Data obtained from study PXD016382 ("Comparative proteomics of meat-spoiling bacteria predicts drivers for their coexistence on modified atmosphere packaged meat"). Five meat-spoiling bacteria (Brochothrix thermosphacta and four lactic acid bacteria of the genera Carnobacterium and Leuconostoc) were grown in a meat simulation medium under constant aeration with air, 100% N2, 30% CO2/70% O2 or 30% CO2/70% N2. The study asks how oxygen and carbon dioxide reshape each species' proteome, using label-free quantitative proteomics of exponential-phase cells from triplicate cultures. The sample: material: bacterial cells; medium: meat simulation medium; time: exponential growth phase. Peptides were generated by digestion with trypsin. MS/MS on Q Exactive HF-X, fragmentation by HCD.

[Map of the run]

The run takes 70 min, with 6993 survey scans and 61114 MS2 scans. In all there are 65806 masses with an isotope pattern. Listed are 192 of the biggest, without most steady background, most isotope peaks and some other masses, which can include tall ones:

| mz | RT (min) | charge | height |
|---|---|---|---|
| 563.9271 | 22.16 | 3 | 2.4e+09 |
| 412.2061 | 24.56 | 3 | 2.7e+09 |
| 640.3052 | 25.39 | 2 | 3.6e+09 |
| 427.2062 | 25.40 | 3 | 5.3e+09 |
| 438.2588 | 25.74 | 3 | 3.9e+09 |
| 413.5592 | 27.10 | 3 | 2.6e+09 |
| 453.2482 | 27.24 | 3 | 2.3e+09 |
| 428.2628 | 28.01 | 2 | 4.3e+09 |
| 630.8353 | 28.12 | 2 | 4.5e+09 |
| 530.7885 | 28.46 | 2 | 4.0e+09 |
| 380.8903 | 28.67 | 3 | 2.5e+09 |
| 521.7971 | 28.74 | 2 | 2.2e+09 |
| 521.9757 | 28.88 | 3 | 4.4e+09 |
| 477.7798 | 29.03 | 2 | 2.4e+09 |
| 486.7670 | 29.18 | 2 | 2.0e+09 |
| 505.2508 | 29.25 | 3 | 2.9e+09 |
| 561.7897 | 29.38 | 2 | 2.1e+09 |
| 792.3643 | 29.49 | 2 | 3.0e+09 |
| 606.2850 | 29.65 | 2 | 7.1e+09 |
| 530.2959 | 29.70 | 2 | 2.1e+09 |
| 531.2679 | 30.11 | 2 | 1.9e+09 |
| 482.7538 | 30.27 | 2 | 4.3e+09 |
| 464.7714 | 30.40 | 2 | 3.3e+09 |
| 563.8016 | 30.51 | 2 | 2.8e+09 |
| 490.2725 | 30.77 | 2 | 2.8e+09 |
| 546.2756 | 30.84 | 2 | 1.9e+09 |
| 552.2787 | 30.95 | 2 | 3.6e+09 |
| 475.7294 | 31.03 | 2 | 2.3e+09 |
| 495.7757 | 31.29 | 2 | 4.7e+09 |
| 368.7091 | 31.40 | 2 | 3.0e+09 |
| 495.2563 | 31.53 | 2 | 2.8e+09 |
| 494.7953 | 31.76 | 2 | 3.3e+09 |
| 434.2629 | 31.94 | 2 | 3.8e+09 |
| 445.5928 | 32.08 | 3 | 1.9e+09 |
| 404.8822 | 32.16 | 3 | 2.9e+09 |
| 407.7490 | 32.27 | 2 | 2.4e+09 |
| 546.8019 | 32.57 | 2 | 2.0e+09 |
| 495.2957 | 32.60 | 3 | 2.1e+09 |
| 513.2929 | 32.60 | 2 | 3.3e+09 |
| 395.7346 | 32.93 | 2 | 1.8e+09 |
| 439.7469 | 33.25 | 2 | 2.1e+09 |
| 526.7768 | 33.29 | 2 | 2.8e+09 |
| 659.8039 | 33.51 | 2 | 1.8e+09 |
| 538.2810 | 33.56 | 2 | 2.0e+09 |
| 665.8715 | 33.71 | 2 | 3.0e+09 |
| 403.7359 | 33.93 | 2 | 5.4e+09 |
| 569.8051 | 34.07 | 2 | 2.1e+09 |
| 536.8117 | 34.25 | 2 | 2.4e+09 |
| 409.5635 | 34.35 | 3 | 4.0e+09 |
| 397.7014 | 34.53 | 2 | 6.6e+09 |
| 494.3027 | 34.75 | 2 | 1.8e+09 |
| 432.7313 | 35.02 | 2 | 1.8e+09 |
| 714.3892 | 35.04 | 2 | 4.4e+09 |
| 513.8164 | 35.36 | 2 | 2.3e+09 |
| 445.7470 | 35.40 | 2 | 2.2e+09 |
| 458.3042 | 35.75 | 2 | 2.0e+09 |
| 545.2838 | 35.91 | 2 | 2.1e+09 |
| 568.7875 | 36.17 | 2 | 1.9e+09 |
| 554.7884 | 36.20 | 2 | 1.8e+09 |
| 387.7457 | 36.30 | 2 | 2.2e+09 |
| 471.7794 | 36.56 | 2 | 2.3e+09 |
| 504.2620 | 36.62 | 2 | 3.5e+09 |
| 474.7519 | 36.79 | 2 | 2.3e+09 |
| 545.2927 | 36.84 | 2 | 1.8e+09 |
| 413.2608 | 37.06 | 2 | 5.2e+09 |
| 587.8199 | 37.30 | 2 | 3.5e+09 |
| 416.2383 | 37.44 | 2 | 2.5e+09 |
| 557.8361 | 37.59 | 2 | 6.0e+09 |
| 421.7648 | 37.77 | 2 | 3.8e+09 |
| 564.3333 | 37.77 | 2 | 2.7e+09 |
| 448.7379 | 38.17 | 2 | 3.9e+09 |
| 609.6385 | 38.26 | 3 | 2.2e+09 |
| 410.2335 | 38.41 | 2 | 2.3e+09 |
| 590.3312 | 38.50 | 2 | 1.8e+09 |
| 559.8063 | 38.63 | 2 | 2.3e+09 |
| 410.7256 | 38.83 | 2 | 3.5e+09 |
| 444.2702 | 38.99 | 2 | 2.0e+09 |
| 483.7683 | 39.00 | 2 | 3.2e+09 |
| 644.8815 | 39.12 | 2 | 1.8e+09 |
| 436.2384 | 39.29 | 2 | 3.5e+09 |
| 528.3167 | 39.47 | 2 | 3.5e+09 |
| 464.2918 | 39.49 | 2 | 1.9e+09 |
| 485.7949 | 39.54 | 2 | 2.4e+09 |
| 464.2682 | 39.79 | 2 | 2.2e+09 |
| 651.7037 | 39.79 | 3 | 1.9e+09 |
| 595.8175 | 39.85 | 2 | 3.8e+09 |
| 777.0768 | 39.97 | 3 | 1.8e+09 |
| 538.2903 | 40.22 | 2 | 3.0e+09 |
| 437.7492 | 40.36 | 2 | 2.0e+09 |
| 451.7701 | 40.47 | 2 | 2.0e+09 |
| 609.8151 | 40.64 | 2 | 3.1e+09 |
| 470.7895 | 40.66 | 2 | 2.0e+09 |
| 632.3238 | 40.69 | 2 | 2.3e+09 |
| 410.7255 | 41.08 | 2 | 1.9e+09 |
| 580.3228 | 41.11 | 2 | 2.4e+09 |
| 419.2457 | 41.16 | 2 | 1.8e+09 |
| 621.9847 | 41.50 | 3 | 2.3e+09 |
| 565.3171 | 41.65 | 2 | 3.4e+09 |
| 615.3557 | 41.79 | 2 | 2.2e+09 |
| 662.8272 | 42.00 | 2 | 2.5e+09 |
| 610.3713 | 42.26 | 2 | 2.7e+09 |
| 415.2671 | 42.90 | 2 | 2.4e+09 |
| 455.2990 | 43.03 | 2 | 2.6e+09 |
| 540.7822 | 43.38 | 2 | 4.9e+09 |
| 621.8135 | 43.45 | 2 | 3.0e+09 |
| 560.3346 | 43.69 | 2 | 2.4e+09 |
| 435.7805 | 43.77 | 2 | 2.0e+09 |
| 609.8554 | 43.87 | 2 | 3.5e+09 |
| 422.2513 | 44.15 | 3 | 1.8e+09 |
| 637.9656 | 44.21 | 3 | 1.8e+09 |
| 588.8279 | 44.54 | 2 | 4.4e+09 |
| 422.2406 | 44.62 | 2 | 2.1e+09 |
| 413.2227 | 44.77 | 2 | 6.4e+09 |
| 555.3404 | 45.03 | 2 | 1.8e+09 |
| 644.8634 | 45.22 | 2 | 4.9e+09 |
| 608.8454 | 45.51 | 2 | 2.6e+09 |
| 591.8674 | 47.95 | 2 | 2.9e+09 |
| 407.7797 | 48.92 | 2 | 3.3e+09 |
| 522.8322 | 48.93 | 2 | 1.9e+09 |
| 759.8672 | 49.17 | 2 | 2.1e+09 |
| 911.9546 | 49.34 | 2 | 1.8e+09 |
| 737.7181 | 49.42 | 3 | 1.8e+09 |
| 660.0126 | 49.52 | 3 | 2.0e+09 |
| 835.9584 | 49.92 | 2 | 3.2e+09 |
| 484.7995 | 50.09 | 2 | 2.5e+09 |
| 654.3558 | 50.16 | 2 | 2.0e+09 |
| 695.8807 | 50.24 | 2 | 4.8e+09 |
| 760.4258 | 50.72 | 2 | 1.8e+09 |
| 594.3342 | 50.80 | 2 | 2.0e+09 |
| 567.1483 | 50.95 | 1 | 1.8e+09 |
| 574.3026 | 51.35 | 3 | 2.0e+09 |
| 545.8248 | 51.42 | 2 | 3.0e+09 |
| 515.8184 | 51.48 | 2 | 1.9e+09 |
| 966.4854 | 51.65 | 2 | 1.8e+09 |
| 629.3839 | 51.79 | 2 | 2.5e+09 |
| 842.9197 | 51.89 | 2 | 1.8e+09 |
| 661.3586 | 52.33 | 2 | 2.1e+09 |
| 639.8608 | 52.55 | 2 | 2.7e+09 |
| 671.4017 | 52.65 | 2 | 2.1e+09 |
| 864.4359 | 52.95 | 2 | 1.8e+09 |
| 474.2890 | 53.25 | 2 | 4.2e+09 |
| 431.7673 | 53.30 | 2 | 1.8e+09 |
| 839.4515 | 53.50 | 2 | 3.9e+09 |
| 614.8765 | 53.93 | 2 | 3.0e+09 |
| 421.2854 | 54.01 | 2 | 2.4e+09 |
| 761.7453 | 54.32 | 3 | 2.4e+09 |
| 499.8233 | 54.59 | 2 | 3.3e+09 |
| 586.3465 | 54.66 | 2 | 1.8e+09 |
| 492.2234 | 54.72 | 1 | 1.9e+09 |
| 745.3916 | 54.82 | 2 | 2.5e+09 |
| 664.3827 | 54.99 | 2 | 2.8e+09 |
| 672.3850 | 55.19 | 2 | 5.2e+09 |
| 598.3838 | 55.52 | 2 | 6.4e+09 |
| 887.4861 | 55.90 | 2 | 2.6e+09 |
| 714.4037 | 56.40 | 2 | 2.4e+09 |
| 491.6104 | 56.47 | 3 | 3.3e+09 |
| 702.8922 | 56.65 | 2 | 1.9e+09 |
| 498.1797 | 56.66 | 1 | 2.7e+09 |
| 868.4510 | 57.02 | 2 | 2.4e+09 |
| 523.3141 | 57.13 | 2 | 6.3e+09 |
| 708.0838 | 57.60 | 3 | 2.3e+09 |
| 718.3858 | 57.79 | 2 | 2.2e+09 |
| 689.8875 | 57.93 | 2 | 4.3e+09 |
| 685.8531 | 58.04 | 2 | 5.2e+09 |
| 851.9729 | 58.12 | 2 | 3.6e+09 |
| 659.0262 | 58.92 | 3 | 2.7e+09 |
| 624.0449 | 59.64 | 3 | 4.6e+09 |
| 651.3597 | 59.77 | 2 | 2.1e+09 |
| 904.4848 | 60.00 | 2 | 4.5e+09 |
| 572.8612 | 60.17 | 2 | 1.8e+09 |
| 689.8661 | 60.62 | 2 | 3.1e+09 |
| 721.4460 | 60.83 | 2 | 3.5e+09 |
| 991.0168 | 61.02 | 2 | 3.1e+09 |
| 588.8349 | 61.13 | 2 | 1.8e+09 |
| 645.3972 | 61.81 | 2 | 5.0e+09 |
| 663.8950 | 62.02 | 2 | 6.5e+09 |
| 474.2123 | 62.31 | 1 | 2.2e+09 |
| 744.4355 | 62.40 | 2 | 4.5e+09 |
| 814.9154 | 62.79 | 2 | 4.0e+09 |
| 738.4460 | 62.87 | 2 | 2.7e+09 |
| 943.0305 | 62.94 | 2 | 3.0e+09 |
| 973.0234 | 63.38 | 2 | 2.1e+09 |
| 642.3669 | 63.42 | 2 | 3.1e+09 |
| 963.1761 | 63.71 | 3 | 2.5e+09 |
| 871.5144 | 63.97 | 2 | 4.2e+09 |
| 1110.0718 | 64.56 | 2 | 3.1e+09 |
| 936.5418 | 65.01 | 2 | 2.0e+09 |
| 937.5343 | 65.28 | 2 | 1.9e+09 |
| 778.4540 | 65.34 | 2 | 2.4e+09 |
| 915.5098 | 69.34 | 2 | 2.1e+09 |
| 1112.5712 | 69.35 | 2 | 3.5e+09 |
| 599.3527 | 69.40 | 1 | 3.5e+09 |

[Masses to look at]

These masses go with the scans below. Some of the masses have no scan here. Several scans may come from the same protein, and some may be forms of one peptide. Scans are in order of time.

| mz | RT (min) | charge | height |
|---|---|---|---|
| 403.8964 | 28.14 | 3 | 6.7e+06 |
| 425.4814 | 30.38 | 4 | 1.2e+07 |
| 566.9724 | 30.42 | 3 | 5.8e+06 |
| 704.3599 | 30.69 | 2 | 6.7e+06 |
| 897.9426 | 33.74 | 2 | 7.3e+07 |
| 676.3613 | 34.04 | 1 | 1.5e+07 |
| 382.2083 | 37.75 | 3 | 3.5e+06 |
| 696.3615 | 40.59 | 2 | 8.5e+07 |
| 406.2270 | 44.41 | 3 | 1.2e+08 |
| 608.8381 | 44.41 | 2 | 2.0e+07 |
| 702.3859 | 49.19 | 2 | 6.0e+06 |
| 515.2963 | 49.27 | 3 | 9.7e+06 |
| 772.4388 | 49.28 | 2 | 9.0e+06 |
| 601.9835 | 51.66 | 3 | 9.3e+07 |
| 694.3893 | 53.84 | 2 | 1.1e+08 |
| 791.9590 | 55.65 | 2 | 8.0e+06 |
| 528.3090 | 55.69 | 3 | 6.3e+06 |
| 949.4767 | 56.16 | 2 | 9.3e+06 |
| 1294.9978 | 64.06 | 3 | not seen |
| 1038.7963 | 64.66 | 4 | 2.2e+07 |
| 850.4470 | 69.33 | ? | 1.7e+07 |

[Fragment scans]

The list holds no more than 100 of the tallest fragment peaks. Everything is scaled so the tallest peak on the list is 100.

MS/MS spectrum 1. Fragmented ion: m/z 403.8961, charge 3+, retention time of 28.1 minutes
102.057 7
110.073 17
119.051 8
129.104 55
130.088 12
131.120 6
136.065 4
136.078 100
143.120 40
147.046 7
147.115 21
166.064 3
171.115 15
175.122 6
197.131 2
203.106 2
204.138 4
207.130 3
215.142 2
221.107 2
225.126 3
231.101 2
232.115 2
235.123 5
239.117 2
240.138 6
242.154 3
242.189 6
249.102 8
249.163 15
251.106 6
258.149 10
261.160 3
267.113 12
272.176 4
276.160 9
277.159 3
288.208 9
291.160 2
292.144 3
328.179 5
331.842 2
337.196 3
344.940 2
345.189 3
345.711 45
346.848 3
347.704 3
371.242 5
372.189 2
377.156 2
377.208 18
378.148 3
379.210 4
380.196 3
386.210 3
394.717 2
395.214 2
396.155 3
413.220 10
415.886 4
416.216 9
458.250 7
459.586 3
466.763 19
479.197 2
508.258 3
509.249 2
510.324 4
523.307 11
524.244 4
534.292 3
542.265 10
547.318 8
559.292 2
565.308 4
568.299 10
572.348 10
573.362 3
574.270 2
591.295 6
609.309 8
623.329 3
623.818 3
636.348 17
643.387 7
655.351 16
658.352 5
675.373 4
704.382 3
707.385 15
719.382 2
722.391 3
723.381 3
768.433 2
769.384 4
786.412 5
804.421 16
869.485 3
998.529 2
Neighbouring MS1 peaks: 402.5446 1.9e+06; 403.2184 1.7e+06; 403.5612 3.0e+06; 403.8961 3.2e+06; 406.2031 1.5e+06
Fragment ions: y1 at 147.115, y2 at 276.160, y3 at 377.208, y5 at 547.318, y6 at 675.373, y7 at 804.421, y8^2+ at 466.763, y9^2+ at 523.307, b2 at 277.159, b6 at 719.382, y1-H2O at 129.104, y1-NH3 at 130.088, y2-H2O at 258.149, y6-NH3 at 658.352, y7-H2O at 786.412, a2 at 249.163, internal KEQ at 386.210, E immonium at 102.057, Y immonium at 136.078
Candidates, best first:
1. YLKEQGITEK isolated at M+1 [99%]
Source protein: Chaperone protein ClpB (clpB, A0A5F0MCG8)

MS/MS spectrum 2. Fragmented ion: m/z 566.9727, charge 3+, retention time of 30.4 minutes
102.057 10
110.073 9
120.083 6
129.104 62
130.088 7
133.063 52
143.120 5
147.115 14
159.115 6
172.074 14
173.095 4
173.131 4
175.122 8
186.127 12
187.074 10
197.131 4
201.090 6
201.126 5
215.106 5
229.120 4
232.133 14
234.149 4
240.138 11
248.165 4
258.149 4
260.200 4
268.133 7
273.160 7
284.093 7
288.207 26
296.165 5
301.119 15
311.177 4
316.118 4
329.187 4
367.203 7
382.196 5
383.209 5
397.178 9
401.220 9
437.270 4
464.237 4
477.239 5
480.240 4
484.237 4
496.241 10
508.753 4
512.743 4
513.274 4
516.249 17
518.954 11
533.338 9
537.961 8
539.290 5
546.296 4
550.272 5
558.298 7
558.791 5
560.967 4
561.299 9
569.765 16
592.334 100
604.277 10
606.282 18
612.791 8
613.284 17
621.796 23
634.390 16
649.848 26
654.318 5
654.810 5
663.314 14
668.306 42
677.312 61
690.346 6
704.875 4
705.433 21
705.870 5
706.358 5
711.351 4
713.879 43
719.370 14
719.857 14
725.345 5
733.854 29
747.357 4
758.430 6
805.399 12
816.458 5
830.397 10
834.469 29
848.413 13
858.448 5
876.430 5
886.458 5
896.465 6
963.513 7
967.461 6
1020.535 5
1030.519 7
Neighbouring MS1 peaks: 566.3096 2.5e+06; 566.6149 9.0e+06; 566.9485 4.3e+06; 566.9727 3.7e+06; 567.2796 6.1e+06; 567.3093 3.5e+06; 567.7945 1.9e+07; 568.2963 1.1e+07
Fragment ions: y1 at 175.122, y2 at 288.207, y4 at 546.296, y10^2+ at 592.334, y11^2+ at 649.848, y12^2+ at 713.879, y13^3+ at 518.954, y14^3+ at 537.961, b3 at 273.160, b4 at 401.220, b5 at 516.249, b13^2+ at 706.358, y12-H2O^2+ at 704.875, b4-H2O at 383.209, prec-H2O^3+ at 560.967, prec-NH3^3+ at 561.299, E immonium at 102.057
Candidates, best first:
1. SGKQDPVIGRDEEIR [99%]
Source protein: Chaperone protein ClpB (clpB, A0A5F0MCG8)
Likely co-fragmented peptide: EGVEIENESK/2 at m/z 567.27, with y1 at 147.115, b2 at 187.074, y2 at 234.149, y4 at 477.239, y5 at 606.282, y6 at 719.370, y7 at 848.413

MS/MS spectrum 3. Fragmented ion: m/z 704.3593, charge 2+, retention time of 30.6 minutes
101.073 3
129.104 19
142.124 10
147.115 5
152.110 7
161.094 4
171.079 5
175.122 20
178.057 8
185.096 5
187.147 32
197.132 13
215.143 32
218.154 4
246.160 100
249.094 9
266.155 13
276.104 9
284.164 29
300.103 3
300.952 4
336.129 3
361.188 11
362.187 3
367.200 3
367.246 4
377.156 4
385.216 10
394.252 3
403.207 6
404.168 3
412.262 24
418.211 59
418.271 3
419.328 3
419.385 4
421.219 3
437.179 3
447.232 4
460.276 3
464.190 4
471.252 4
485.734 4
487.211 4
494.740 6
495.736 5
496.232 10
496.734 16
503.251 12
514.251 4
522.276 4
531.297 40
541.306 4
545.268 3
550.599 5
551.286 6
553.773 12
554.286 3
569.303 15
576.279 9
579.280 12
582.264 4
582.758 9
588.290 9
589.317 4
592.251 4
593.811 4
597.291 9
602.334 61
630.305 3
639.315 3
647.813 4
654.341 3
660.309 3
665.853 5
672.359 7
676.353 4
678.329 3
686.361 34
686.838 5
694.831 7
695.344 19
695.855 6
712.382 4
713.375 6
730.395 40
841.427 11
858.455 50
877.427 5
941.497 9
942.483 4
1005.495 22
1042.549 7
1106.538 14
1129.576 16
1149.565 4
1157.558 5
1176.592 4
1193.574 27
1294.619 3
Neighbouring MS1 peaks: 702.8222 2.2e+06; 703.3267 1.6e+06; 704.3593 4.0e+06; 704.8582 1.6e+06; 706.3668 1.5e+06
Fragment ions: y1 at 175.122, y2 at 246.160, y3 at 361.188, y4 at 418.211, y5 at 531.297, y6 at 602.334, y7 at 730.395, y8 at 858.455, y9 at 1005.495, y9^2+ at 503.251, y10 at 1106.538, y10^2+ at 553.773, y11 at 1193.574, y11^2+ at 597.291, y12 at 1294.619, y12^2+ at 647.813, b2 at 215.143, b6 at 678.329, b8 at 877.427, y7-H2O at 712.382, y7-NH3 at 713.375, y8-NH3 at 841.427, y8-NH3^2+ at 421.219, y9-CH4SO at 941.497, y9-CH4SO^2+ at 471.252, y9-NH3^2+ at 494.740, y10-CH4SO at 1042.549, y11-CH4SO at 1129.576, y11-H2O^2+ at 588.290, b2-H2O at 197.132, b3-H2O at 284.164, b4-H2O at 385.216, b6-H2O at 660.309, a2 at 187.147, prec-CH4SO^2+ at 672.359, internal TM[Oxidation] at 249.094, internal M[Oxidation]Q at 276.104, internal STM[Oxidation] at 336.129, internal TM[Oxidation]Q at 377.156, internal M[Oxidation]QQ at 404.168, internal TSTM[Oxidation] at 437.179, internal STM[Oxidation]Q at 464.190, Q immonium at 101.073
Candidates, best first:
1. LTSTM[Oxidation]QQALGDAR [99%]
Source protein: Chaperone protein ClpB (clpB, A0A5F0MCG8)

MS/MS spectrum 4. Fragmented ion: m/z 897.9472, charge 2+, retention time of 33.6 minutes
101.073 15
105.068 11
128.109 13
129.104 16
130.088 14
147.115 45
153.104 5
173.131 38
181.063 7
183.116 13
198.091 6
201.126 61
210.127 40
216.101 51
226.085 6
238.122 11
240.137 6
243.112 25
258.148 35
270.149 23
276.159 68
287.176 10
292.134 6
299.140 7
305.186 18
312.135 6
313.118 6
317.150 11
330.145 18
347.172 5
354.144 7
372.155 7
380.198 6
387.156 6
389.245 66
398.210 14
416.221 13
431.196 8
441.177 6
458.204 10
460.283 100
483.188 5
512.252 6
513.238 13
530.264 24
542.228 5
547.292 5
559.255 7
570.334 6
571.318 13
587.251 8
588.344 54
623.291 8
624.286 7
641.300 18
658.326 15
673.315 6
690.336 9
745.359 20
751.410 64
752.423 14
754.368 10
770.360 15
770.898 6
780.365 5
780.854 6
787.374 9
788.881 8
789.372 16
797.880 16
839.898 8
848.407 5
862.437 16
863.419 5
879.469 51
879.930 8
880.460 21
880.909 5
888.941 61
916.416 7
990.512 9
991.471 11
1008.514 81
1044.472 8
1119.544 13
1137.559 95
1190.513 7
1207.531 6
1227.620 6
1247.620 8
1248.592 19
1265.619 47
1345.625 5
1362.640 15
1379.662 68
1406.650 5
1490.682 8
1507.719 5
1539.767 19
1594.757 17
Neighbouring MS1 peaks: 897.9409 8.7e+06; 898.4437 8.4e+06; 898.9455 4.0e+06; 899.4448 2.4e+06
Fragment ions: y1 at 147.115, y2 at 276.159, y3 at 389.245, y4 at 460.283, y5 at 588.344, y6 at 751.410, y7 at 879.469, y8 at 1008.514, y9 at 1137.559, y10 at 1265.619, y11 at 1379.662, y11^2+ at 690.336, y12 at 1507.719, y12^2+ at 754.368, y13 at 1594.757, y13^2+ at 797.880, y14^2+ at 848.407, b2 at 201.126, b4 at 416.221, b5 at 530.264, b6 at 658.326, b7 at 787.374, b8 at 916.416, b9 at 1044.472, b10 at 1207.531, b12 at 1406.650, y1-H2O at 129.104, y1-NH3 at 130.088, y2-H2O at 258.148, y5-H2O at 570.334, y5-NH3 at 571.318, y7-NH3 at 862.437, y8-H2O at 990.512, y9-H2O at 1119.544, y10-NH3 at 1248.592, y11-NH3 at 1362.640, y12-H2O^2+ at 745.359, y13-H2O^2+ at 788.881, y13-NH3^2+ at 789.372, y14-NH3^2+ at 839.898, b2-H2O at 183.116, b3-H2O at 270.149, b4-H2O at 398.210, b5-H2O at 512.252, b5-NH3 at 513.238, b6-NH3 at 641.300, b10-NH3 at 1190.513, a2 at 173.131, prec-H2O^2+ at 888.941, internal SQ-H2O at 198.091, internal SQ at 216.101, internal QN at 243.112, internal QY at 292.134, internal TSQ-H2O at 299.140, internal SQN-H2O at 312.135, internal TSQ at 317.150, internal SQN at 330.145, internal NQE-H2O at 354.144, internal NQE at 372.155, internal QEE at 387.156, internal TSQN at 431.196, internal SQNQ at 458.204, Q immonium at 101.073
Candidates, best first:
1. VTSQNQEEQYQALEK [90%]
Source protein: Chaperone protein ClpB (clpB, A0A5F0MCG8)

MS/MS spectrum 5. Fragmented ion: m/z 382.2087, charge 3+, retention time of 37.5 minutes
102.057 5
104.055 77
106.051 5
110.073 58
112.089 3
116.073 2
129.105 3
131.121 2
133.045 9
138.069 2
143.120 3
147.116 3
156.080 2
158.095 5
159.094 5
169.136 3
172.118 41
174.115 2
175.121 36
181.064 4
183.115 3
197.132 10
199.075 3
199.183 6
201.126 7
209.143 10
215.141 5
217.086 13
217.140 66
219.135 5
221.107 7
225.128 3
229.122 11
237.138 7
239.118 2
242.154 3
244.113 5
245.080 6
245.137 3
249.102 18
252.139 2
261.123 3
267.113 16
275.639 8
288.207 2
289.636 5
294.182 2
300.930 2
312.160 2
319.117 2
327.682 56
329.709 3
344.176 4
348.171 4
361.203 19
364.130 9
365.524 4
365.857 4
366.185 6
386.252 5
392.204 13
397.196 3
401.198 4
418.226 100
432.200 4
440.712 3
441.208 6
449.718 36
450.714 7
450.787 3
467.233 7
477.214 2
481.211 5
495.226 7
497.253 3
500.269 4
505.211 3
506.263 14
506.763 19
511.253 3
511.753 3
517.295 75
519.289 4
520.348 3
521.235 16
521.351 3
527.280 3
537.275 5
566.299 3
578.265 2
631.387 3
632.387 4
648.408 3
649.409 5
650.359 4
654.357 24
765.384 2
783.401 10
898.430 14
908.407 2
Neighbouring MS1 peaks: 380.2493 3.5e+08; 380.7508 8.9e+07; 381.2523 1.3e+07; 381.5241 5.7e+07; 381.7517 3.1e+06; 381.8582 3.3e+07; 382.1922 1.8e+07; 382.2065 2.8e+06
Fragment ions: y1 at 175.121, y2 at 288.207, y5^2+ at 329.709, y6^2+ at 386.252, b2 at 245.080, y1-NH3 at 158.095, a2 at 217.086, E immonium at 102.057, R-NH3 immonium at 112.089
Candidates, best first:
1. DEEIRDVIR [90%]
Source protein: Chaperone protein ClpB (clpB, A0A5F0MCG8)
Likely co-fragmented peptide: MIDEHVGWR/3 at m/z 381.52, with b2 at 245.137, y2 at 361.203, y3 at 418.226, y4 at 517.295, y5 at 654.357, y6 at 783.401, y7 at 898.430

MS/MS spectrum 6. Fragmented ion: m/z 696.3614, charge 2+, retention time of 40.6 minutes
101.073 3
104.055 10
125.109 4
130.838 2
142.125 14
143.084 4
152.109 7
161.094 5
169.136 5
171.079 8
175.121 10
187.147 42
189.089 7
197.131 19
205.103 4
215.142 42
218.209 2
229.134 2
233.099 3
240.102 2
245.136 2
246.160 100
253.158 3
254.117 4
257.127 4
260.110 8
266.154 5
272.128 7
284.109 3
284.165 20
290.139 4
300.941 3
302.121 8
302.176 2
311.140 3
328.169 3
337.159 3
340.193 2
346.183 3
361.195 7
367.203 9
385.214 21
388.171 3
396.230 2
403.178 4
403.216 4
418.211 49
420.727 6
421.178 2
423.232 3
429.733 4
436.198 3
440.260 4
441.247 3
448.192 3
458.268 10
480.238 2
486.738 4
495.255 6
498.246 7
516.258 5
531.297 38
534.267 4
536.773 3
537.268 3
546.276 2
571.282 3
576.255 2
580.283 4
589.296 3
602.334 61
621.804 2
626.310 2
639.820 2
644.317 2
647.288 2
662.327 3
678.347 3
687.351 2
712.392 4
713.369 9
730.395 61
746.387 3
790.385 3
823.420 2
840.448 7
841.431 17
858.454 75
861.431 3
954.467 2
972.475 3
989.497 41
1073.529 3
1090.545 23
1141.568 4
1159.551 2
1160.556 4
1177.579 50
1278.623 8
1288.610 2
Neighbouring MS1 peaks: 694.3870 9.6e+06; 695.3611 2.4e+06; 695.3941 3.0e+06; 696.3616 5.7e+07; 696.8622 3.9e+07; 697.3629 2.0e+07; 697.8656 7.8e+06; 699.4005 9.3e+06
Compared with scan 3, this peptide measures about 16.00 Da lighter. The peaks in common include scan 3's b2, y1, y2, y4, y5, y6, y7 and y8. Shifted by that mass, divided by the ion's charge: scan 3's b6 to 662.327, b8 to 861.431, y9 to 989.497, y9^2+ to 495.255, y10 to 1090.545.
Fragment ions: y1 at 175.121, y2 at 246.160, y4 at 418.211, y5 at 531.297, y6 at 602.334, y7 at 730.395, y8 at 858.454, y8^2+ at 429.733, y9 at 989.497, y9^2+ at 495.255, y10 at 1090.545, y11 at 1177.579, y11^2+ at 589.296, y12 at 1278.623, y12^2+ at 639.820, b2 at 215.142, b3 at 302.176, b5 at 534.267, b6 at 662.327, b7 at 790.385, b8 at 861.431, y2-NH3 at 229.134, y7-NH3 at 713.369, y8-H2O at 840.448, y8-NH3 at 841.431, y8-H2O^2+ at 420.727, y9-NH3 at 972.475, y9-NH3^2+ at 486.738, y10-NH3 at 1073.529, y10-H2O^2+ at 536.773, y10-NH3^2+ at 537.268, y11-NH3 at 1160.556, y11-H2O^2+ at 580.283, b2-H2O at 197.131, b3-H2O at 284.165, b4-H2O at 385.214, b5-H2O at 516.258, b6-H2O at 644.317, a2 at 187.147, prec-H2O^2+ at 687.351, internal TS-CO at 161.094, internal TS-H2O at 171.079, internal TS at 189.089, internal TM-CO at 205.103, internal TM at 233.099, internal QQ at 257.127, internal MQ at 260.110, internal TST-H2O at 272.128, internal TST at 290.139, internal MQQ at 388.171, internal TSTM at 421.178, internal STMQ at 448.192, Q immonium at 101.073, M immonium at 104.055
Candidates, best first:
1. LTSTMQQALGDAR [99%]
Source protein: Chaperone protein ClpB (clpB, A0A5F0MCG8)

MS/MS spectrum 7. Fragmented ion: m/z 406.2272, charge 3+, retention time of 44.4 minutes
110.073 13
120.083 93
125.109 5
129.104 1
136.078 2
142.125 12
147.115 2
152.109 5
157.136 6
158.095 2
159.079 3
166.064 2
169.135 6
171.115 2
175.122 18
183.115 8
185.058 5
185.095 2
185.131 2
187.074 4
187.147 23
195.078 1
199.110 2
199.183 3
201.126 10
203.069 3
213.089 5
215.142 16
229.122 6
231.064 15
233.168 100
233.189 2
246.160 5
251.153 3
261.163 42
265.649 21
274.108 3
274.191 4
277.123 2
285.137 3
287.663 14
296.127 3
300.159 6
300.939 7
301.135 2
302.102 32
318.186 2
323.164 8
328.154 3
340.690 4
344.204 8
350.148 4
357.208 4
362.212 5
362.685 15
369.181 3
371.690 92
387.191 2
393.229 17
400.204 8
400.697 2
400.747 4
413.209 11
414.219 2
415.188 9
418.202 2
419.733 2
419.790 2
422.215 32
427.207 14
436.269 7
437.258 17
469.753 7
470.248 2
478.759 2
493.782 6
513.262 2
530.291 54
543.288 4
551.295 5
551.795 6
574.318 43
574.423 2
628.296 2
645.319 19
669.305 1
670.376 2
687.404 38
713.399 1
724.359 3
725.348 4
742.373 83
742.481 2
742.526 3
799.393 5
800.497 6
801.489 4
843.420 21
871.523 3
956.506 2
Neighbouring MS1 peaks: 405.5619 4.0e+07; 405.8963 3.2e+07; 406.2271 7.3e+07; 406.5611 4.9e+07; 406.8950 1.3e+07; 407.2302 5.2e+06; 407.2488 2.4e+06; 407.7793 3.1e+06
Fragment ions: y1 at 175.122, y2 at 246.160, y3 at 393.229, y4 at 530.291, y4^2+ at 265.649, y5 at 645.319, y5^2+ at 323.164, y6 at 742.373, y6^2+ at 371.690, y7 at 843.420, y7^2+ at 422.215, y8 at 956.506, y8^2+ at 478.759, b2 at 261.163, y1-NH3 at 158.095, y4-NH3 at 513.262, y5-NH3 at 628.296, y6-H2O at 724.359, y6-NH3 at 725.348, y6-H2O^2+ at 362.685, y7-H2O^2+ at 413.209, y8-H2O^2+ at 469.753, y8-NH3^2+ at 470.248, y9-H2O^2+ at 543.288, a2 at 233.168, internal TP-CO at 171.115, internal PD-CO at 185.095, internal LT-CO at 187.147, internal TP at 199.110, internal PD at 213.089, internal LT at 215.142, internal HF at 285.137, internal FLT-H2O at 344.204, internal PDH at 350.148, internal FLT at 362.212, H immonium at 110.073, F immonium at 120.083
Candidates, best first:
1. IFLTPDHFAR [99%]
Source protein: Chaperone protein ClpB (clpB, A0A5F0MCG8)
Likely co-fragmented peptide: LDDAIIHYVR/3 at m/z 405.56, with b2 at 229.122, y2 at 274.191, b4 at 415.188, y3 at 437.258, y4 at 574.318, y5 at 687.404, y7 at 871.523

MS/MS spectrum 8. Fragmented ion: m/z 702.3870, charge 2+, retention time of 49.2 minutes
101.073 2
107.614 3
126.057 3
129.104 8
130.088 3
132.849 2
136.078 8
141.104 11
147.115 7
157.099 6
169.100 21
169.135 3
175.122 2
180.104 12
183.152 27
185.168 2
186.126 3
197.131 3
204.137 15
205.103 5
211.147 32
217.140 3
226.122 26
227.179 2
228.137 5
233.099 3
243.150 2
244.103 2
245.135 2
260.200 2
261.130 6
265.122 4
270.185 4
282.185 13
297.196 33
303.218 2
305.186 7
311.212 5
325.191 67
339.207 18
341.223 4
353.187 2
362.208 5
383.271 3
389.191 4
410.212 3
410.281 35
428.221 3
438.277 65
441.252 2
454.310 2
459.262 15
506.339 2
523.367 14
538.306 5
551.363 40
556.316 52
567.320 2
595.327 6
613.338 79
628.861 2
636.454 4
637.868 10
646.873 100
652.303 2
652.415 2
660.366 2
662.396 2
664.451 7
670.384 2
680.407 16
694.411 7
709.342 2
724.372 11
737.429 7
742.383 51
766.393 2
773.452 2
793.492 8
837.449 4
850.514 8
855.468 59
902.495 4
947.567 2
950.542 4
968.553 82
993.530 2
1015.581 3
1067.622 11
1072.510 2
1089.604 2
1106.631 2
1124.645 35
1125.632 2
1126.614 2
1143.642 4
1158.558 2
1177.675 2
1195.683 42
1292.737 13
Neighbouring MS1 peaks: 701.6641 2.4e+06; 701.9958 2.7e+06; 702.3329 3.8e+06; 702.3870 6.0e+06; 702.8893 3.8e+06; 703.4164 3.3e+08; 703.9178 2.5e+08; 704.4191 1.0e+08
Fragment ions: y1 at 147.115, y2 at 260.200, y6 at 660.366, y7 at 773.452, y8 at 902.495, y9 at 1015.581, y10 at 1143.642, b2 at 261.130, b3 at 389.191, y1-H2O at 129.104, y1-NH3 at 130.088, y10-H2O at 1125.632, y10-NH3 at 1126.614, b2-CH4SO at 197.131, b3-CH4SO at 325.191, b4-CH4SO at 438.277, b5-CH4SO at 567.320, b6-CH4SO at 680.407, prec-CH4SO^2+ at 670.384, Q immonium at 101.073
Candidates, best first:
1. LM[Oxidation]QLEIEEAALK [90%]
Source protein: Chaperone protein ClpB (clpB, A0A5F0MCG8)

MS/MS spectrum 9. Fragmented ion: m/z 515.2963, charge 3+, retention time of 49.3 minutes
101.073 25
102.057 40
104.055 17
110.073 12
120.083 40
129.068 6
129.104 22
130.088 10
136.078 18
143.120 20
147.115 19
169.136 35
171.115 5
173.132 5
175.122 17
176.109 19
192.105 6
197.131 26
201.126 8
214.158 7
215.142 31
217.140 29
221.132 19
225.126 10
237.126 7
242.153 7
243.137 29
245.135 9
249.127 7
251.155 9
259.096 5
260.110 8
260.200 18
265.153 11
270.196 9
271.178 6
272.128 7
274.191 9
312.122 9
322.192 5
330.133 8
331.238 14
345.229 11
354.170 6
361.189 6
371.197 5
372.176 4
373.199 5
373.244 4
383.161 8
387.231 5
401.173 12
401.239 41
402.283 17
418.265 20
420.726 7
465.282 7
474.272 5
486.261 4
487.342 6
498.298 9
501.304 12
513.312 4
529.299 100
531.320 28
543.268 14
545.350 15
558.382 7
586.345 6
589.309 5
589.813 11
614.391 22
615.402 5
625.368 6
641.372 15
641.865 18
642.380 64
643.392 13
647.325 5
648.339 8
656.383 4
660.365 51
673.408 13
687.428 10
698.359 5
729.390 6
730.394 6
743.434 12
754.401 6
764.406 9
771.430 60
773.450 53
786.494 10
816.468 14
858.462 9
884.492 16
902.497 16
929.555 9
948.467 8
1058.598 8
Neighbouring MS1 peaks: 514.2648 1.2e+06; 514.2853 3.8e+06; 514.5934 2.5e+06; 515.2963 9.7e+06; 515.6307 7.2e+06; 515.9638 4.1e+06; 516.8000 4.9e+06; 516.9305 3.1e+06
Against scan 8, the neutral mass is about 140.11 Da heavier. The peaks in common include that scan's y1, y2, y6, y7 and y8. Shifted by that mass: that scan's b2 to 401.239 (b3 here), b3 to 529.299 (b4 here).
Fragment ions: y1 at 147.115, y2 at 260.200, y3 at 331.238, y5 at 531.320, y6 at 660.365, y7 at 773.450, y7^2+ at 387.231, y8 at 902.497, b2 at 270.196, b3 at 401.239, b3^2+ at 201.126, b4 at 529.299, b4^2+ at 265.153, b5 at 642.380, b6 at 771.430, y1-H2O at 129.104, y1-NH3 at 130.088, y5-H2O at 513.312, y8-H2O at 884.492, b6-NH3 at 754.401, a3 at 373.244, a4 at 501.304, a5 at 614.391, a6 at 743.434, internal EAA at 272.128, internal EEA-H2O at 312.122, internal EEA at 330.133, internal QLE at 371.197, internal EEAA at 401.173, Q immonium at 101.073, E immonium at 102.057, M immonium at 104.055
Candidates, best first:
1. RLMQLEIEEAALK [99%]
Source protein: Chaperone protein ClpB (clpB, A0A5F0MCG8)

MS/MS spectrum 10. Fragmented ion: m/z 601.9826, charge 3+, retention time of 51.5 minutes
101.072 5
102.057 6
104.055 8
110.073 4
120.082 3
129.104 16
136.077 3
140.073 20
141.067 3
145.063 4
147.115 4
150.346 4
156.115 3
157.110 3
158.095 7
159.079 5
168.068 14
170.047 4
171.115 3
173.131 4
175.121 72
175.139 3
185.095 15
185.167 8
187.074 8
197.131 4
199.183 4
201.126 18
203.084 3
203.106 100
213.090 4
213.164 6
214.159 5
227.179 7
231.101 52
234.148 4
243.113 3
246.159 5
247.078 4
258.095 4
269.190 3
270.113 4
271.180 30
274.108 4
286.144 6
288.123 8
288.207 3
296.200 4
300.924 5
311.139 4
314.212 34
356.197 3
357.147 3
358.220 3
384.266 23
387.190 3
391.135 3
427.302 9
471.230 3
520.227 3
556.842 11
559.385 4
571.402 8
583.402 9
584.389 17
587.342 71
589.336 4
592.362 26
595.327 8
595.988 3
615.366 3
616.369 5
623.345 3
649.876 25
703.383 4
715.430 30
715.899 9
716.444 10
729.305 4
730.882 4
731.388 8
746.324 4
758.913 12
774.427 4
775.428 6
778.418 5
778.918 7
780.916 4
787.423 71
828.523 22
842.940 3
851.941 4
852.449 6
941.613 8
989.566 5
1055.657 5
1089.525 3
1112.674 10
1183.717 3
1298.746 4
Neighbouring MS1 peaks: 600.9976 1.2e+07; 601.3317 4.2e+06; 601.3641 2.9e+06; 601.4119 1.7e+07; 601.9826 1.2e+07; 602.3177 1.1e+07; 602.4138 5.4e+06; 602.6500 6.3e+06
Fragment ions: y1 at 175.121, y2 at 246.159, y5 at 587.342, y6 at 715.430, y6^2+ at 358.220, y7 at 828.523, y8 at 941.613, y9 at 1055.657, y10 at 1112.674, y10^2+ at 556.842, y11 at 1183.717, y11^2+ at 592.362, y12 at 1298.746, y12^2+ at 649.876, y14^2+ at 758.913, y15^2+ at 787.423, y16^2+ at 851.941, b2 at 231.101, b3 at 288.123, y1-H2O at 157.110, y1-NH3 at 158.095, y15-H2O^2+ at 778.418, y15-NH3^2+ at 778.918, y16-H2O^2+ at 842.940, b2-H2O at 213.090, b3-H2O at 270.113, b4-H2O at 357.147, a2 at 203.106, internal GS at 145.063, internal EG-CO at 159.079, internal EG at 187.074, internal LL-CO at 199.183, internal LL at 227.179, internal AGN at 243.113, internal MD at 247.078, internal EGS at 274.108, internal AGNL at 356.197, internal GSMD at 391.135, E immonium at 102.057, M immonium at 104.055, y16^2+ M+1 at 852.449
Candidates, best first:
1. TEGSMDAGNLLKPMLAR [99%]
Source protein: Chaperone protein ClpB (clpB, A0A5F0MCG8)

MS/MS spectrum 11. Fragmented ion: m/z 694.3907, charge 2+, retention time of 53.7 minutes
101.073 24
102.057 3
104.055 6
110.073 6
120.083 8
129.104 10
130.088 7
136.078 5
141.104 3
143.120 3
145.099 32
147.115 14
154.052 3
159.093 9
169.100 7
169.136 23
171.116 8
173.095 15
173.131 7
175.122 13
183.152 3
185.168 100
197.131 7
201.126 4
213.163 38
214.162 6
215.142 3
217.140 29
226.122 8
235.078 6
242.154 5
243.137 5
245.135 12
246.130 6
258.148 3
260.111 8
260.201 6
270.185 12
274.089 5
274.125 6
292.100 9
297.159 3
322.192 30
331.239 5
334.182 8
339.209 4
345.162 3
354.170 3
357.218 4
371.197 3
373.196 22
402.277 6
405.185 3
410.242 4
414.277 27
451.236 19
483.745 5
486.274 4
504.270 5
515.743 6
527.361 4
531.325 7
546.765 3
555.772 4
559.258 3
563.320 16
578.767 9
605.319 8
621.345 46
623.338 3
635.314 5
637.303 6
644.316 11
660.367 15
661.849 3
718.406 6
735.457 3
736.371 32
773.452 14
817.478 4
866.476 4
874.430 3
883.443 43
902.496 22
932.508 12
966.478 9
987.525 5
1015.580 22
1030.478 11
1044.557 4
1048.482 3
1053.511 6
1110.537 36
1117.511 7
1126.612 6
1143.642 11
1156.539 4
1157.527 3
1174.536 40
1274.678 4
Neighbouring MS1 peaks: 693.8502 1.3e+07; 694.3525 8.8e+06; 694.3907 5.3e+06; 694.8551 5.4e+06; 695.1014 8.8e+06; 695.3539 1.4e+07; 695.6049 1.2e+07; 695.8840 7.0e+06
Relative to scan 8, this peptide measures about 15.99 Da lighter. Shared peaks include that scan's y1, y2, y6, y7, y8, y9 and y10. Shifted by that mass: scan 8's b2 to 245.135, b3 to 373.196.
Fragment ions: y1 at 147.115, y2 at 260.201, y3 at 331.239, y4 at 402.277, y5 at 531.325, y6 at 660.367, y7 at 773.452, y8 at 902.496, y9 at 1015.580, y10 at 1143.642, y11 at 1274.678, b2 at 245.135, b3 at 373.196, y1-H2O at 129.104, y1-NH3 at 130.088, y10-NH3 at 1126.612, y10-H2O^2+ at 563.320, a2 at 217.140, internal QLE at 371.197, Q immonium at 101.073, E immonium at 102.057, M immonium at 104.055
Candidates, best first:
1. LMQLEIEEAALK [99%]
Source protein: Chaperone protein ClpB (clpB, A0A5F0MCG8)
Likely co-fragmented peptide: VLGSM[Oxidation]FDGIEFR/2 at m/z 693.85, with y1 at 175.122, b2 at 213.163, b3 at 270.185, y2 at 322.192, b4 at 357.218, y3 at 451.236, y5 at 621.345, y6 at 736.371, y7 at 883.443, y8 at 1030.478, y9 at 1117.511, y10 at 1174.536

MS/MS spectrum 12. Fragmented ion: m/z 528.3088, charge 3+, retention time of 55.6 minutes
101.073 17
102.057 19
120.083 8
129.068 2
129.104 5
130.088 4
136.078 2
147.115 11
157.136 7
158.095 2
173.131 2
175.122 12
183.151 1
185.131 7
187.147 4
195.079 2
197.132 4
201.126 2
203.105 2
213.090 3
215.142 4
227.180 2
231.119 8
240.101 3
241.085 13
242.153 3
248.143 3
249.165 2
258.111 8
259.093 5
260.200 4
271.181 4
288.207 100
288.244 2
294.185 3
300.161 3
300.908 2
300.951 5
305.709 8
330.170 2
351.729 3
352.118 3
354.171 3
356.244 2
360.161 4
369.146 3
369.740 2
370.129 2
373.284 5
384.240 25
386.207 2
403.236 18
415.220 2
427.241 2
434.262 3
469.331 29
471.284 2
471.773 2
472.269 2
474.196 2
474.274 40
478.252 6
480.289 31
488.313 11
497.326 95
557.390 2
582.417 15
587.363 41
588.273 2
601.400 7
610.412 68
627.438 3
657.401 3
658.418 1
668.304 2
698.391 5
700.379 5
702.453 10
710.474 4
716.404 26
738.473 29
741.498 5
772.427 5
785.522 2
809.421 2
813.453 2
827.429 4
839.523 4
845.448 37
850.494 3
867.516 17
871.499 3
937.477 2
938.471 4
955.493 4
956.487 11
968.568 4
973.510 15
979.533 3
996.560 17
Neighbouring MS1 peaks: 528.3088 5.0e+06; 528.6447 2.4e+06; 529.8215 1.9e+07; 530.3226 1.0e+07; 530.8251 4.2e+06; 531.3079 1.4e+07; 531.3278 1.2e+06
Fragment ions: y1 at 175.122, y2 at 288.207, y3 at 403.236, y4 at 474.274, y5 at 587.363, y5^2+ at 294.185, y6 at 716.404, y7 at 845.448, y8 at 973.510, b3 at 384.240, b4 at 497.326, b4^2+ at 249.165, b5 at 610.412, b5^2+ at 305.709, b6 at 738.473, b6^2+ at 369.740, b7 at 867.516, b7^2+ at 434.262, b8 at 996.560, y1-NH3 at 158.095, y2-NH3 at 271.181, y3-NH3 at 386.207, y6-H2O at 698.391, y8-H2O at 955.493, y8-NH3 at 956.487, y8-H2O^2+ at 478.252, b7-NH3 at 850.494, b8-NH3 at 979.533, a3 at 356.244, a4 at 469.331, a5 at 582.417, a6 at 710.474, a7 at 839.523, a8 at 968.568, internal LA-CO at 157.136, internal LA at 185.131, internal LL at 227.180, internal QE-H2O at 240.101, internal LQ at 242.153, internal QE at 258.111, internal LAD at 300.161, Q immonium at 101.073, E immonium at 102.057
Candidates, best first:
1. RLNLLQEELADLR [99%]
Source protein: Chaperone protein ClpB (clpB, A0A5F0MCG8)

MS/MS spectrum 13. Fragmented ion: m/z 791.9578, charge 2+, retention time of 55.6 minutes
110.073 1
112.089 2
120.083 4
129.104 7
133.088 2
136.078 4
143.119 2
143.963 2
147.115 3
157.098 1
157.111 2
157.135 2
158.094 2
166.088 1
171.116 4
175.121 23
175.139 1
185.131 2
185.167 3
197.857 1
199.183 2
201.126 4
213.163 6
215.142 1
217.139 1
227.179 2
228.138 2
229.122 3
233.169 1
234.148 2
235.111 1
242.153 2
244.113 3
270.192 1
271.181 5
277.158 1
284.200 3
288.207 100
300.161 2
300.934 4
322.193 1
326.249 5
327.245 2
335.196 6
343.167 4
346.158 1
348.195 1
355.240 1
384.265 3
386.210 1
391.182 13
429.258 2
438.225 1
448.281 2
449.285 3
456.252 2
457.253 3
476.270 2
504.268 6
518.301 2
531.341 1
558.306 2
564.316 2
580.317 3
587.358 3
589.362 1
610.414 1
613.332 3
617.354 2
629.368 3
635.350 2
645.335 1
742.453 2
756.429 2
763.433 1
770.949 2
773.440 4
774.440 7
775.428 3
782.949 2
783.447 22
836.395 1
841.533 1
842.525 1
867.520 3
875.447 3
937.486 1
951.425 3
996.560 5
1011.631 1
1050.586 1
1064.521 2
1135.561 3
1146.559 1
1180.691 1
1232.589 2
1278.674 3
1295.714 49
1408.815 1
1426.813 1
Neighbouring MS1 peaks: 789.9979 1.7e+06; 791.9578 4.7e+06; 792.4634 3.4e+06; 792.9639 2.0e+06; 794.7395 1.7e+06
The same neutral mass as scan 12, in a different charge state and at about the same time. Shared peaks include that scan's b5, b7, b8, y1, y2 and y5.
Fragment ions: y1 at 175.121, y2 at 288.207, y5 at 587.358, y12 at 1426.813, b2 at 270.192, b5 at 610.414, b7 at 867.520, b8 at 996.560, b10 at 1180.691, b11 at 1295.714, b12 at 1408.815, y1-H2O at 157.111, y1-NH3 at 158.094, y2-NH3 at 271.181, y3-NH3 at 386.210, y4-NH3 at 457.253, b11-NH3 at 1278.674, prec-H2O^2+ at 782.949, prec-NH3^2+ at 783.447, internal LA-CO at 157.135, internal LA at 185.131, internal LL-CO at 199.183, internal DL-CO at 201.126, internal LL at 227.179, internal LN at 228.138, internal DL at 229.122, internal LQ at 242.153, internal LAD at 300.161, internal LLQ at 355.240, R-NH3 immonium at 112.089
Candidates, best first:
1. RLNLLQEELADLR [99%]
Source protein: Chaperone protein ClpB (clpB, A0A5F0MCG8)

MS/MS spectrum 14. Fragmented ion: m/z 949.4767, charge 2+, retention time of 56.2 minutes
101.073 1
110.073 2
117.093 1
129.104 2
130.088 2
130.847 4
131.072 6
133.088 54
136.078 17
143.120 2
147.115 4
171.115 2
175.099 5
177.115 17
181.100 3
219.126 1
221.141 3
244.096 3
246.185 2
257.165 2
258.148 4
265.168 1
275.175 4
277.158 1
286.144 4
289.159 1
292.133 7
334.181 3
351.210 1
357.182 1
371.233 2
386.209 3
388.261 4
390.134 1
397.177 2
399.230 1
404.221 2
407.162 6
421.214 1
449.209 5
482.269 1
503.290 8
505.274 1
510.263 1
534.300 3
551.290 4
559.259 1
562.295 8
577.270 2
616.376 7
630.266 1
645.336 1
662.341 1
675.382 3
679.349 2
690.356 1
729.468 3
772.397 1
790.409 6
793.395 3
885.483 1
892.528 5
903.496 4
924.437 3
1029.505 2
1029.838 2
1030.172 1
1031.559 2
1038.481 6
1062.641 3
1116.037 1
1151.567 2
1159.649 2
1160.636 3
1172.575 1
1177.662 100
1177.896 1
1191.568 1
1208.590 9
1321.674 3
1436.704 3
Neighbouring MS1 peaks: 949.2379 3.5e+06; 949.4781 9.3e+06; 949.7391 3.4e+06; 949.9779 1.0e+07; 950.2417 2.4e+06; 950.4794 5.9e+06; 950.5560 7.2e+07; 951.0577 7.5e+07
Fragment ions: y1 at 147.115, y2 at 275.175, y3 at 404.221, y4 at 551.290, y5 at 679.349, y6 at 793.395, y7 at 924.437, y8 at 1038.481, y9 at 1151.567, y10 at 1208.590, y11 at 1321.674, y12 at 1436.704, b2 at 171.115, b3 at 334.181, b5 at 577.270, b6 at 690.356, y1-H2O at 129.104, y1-NH3 at 130.088, y2-H2O at 257.165, y2-NH3 at 258.148, y3-H2O at 386.209, y10-NH3 at 1191.568, b5-H2O at 559.259, a2 at 143.120, internal DLG at 286.144, internal QDL at 357.182, internal DLGL at 399.230, internal YQD at 407.162, Q immonium at 101.073, Y immonium at 136.078
Candidates, best first:
1. GLYQDLGLNMNQFEQK [99%]
Source protein: Chaperone protein ClpB (clpB, A0A5F0MCG8)

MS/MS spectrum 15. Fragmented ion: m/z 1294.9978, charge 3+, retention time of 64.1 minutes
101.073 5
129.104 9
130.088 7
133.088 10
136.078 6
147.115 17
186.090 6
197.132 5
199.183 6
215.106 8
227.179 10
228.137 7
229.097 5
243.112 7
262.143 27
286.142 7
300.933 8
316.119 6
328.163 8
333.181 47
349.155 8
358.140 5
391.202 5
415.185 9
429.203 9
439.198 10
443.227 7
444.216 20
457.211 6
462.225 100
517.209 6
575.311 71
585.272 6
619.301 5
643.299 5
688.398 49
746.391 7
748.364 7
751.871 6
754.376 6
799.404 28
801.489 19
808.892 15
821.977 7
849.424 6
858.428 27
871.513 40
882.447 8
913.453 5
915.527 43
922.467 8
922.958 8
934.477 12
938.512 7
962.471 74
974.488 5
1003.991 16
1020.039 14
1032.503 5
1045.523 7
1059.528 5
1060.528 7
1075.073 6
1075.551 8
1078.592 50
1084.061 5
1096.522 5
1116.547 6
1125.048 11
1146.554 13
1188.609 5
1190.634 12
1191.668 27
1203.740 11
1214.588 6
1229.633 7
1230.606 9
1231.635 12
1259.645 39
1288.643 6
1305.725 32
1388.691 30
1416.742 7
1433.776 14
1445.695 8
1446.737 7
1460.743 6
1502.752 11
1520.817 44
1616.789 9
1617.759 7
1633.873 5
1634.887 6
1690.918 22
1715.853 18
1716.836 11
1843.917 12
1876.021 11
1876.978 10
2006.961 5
Fragment ions: y1 at 147.115, y2 at 262.143, y3 at 333.181, y4 at 462.225, y5 at 575.311, y6 at 688.398, y7 at 801.489, y8 at 915.527, y9 at 1078.592, y10 at 1191.668, y11 at 1305.725, y12 at 1433.776, y13 at 1520.817, y15 at 1690.918, y17 at 1876.021, y17^2+ at 938.512, y18^2+ at 1020.039, y19^2+ at 1084.061, y21^2+ at 1190.634, y27^2+ at 1460.743, b2 at 215.106, b3 at 286.142, b4 at 415.185, b6 at 643.299, b7 at 799.404, b8 at 962.471, b9 at 1059.528, b10 at 1146.554, b11 at 1259.645, b12 at 1388.691, b13 at 1445.695, b14 at 1502.752, b14^2+ at 751.871, b15 at 1616.789, b15^2+ at 808.892, b16 at 1715.853, b16^2+ at 858.428, b17 at 1843.917, b17^2+ at 922.467, b18 at 2006.961, b18^2+ at 1003.991, b19^2+ at 1032.503, b20^2+ at 1096.522, b21^2+ at 1125.048, y1-H2O at 129.104, y1-NH3 at 130.088, y4-H2O at 444.216, y12-NH3 at 1416.742, y19-H2O^2+ at 1075.073, y19-NH3^2+ at 1075.551, b7-H2O^2+ at 391.202, b16-H2O^2+ at 849.424, b17-H2O^2+ at 913.453, a8 at 934.477, prec-H2O^3+ at 1288.643, internal GQ at 186.090, internal LL-CO at 199.183, internal LL at 227.179, internal VQ at 228.137, internal GGN at 229.097, internal QN at 243.112, internal DAE at 316.119, internal QYG at 349.155, internal EGGN at 358.140, internal DAEL at 429.203, Q immonium at 101.073, Y immonium at 136.078, b9 M+1 at 1060.528
Candidates, best first:
1. VDAELDRYPSIEGGNVQYGQGLSQNLYNLLIEADK isolated at M+1 [99%]
Source protein: Chaperone protein ClpB (clpB, A0A5F0MCG8)

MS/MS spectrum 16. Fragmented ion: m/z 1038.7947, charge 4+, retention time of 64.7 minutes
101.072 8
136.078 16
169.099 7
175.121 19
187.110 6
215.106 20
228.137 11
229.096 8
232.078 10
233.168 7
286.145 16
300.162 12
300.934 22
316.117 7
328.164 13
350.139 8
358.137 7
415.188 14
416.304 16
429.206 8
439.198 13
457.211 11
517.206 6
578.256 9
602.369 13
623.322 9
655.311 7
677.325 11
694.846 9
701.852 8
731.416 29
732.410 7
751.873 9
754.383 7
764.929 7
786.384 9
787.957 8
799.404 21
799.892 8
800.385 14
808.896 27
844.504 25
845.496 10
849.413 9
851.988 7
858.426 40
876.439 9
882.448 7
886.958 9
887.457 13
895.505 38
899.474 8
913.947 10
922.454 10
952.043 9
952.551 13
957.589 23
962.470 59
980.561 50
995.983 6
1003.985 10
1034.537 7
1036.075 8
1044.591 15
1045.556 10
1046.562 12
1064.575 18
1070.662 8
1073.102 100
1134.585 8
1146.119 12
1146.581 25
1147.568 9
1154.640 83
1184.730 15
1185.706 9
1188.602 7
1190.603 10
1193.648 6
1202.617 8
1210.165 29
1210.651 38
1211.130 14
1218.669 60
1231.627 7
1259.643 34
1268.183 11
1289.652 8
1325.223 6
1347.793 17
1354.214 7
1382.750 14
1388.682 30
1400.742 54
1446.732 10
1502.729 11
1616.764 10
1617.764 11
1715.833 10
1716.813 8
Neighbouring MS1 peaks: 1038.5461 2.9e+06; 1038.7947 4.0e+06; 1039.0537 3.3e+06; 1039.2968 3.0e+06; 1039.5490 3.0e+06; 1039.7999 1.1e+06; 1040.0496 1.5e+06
Fragment ions: y1 at 175.121, y3 at 416.304, y5 at 602.369, y6 at 731.416, y7 at 844.504, y8 at 957.589, y9 at 1070.662, y10 at 1184.730, y11 at 1347.793, y13^2+ at 787.957, y14^2+ at 851.988, y15^2+ at 895.505, y16^2+ at 952.043, y17^2+ at 980.561, y18^2+ at 1044.591, y19^2+ at 1073.102, y20^2+ at 1154.640, y21^2+ at 1218.669, y22^2+ at 1268.183, y23^2+ at 1325.223, b2 at 215.106, b3 at 286.145, b4 at 415.188, b7 at 799.404, b8 at 962.470, b11 at 1259.643, b12 at 1388.682, b12^2+ at 694.846, b14 at 1502.729, b14^2+ at 751.873, b15 at 1616.764, b15^2+ at 808.896, b16 at 1715.833, b16^2+ at 858.426, b17^2+ at 922.454, b18^2+ at 1003.985, y18-NH3^2+ at 1036.075, y19-NH3^2+ at 1064.575, y20-NH3^2+ at 1146.119, y21-NH3^2+ at 1210.165, b15-H2O^2+ at 799.892, b15-NH3^2+ at 800.385, b16-H2O^2+ at 849.413, b17-NH3^2+ at 913.947, a2 at 187.110, internal VQ at 228.137, internal GGN at 229.096, internal DAE at 316.117, internal GGNV at 328.164, internal DAEL at 429.206, Q immonium at 101.072, Y immonium at 136.078, y16^2+ M+1 at 952.551, b15 M+1 at 1617.764
Candidates, best first:
1. VDAELDRYPSIEGGNVQYGQGLSQNLYNLLIEADKIR isolated at M+1 [99%]
Source protein: Chaperone protein ClpB (clpB, A0A5F0MCG8)

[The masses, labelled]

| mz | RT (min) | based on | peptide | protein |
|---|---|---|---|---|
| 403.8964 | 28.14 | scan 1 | YLKEQGITEK isolated at M+1 | clpB |
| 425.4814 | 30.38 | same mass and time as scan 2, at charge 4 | SGKQDPVIGRDEEIR | clpB |
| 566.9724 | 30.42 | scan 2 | SGKQDPVIGRDEEIR | clpB |
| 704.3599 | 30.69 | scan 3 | LTSTM[Oxidation]QQALGDAR | clpB |
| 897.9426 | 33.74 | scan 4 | VTSQNQEEQYQALEK | clpB |
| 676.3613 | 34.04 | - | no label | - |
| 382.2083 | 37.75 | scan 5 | DEEIRDVIR | clpB |
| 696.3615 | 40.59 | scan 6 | LTSTMQQALGDAR | clpB |
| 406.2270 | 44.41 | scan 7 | IFLTPDHFAR | clpB |
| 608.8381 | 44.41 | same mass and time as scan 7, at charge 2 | IFLTPDHFAR | clpB |
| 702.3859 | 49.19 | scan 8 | LM[Oxidation]QLEIEEAALK | clpB |
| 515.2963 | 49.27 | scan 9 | RLMQLEIEEAALK | clpB |
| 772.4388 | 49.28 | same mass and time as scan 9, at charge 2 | RLMQLEIEEAALK | clpB |
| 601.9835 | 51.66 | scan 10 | TEGSMDAGNLLKPMLAR | clpB |
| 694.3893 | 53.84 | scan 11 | LMQLEIEEAALK | clpB |
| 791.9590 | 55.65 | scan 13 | RLNLLQEELADLR | clpB |
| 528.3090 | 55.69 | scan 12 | RLNLLQEELADLR | clpB |
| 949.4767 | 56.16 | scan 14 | GLYQDLGLNMNQFEQK | clpB |
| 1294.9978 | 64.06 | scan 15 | VDAELDRYPSIEGGNVQYGQGLSQNLYNLLIEADK isolated at M+1 | clpB |
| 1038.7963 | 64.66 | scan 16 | VDAELDRYPSIEGGNVQYGQGLSQNLYNLLIEADKIR isolated at M+1 | clpB |
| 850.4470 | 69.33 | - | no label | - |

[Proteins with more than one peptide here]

- Scans 1, 2, 3, 4, 5, 6, 7, 8, 9, 10, 11, 12, 13, 14, 15 and 16: 13 peptides of Chaperone protein ClpB (clpB, A0A5F0MCG8). These scans cover residues 6-18, 37-99, 127-136, 151-165, 176-194, 291-307, 420-432 and 442-454 of its 877 residues.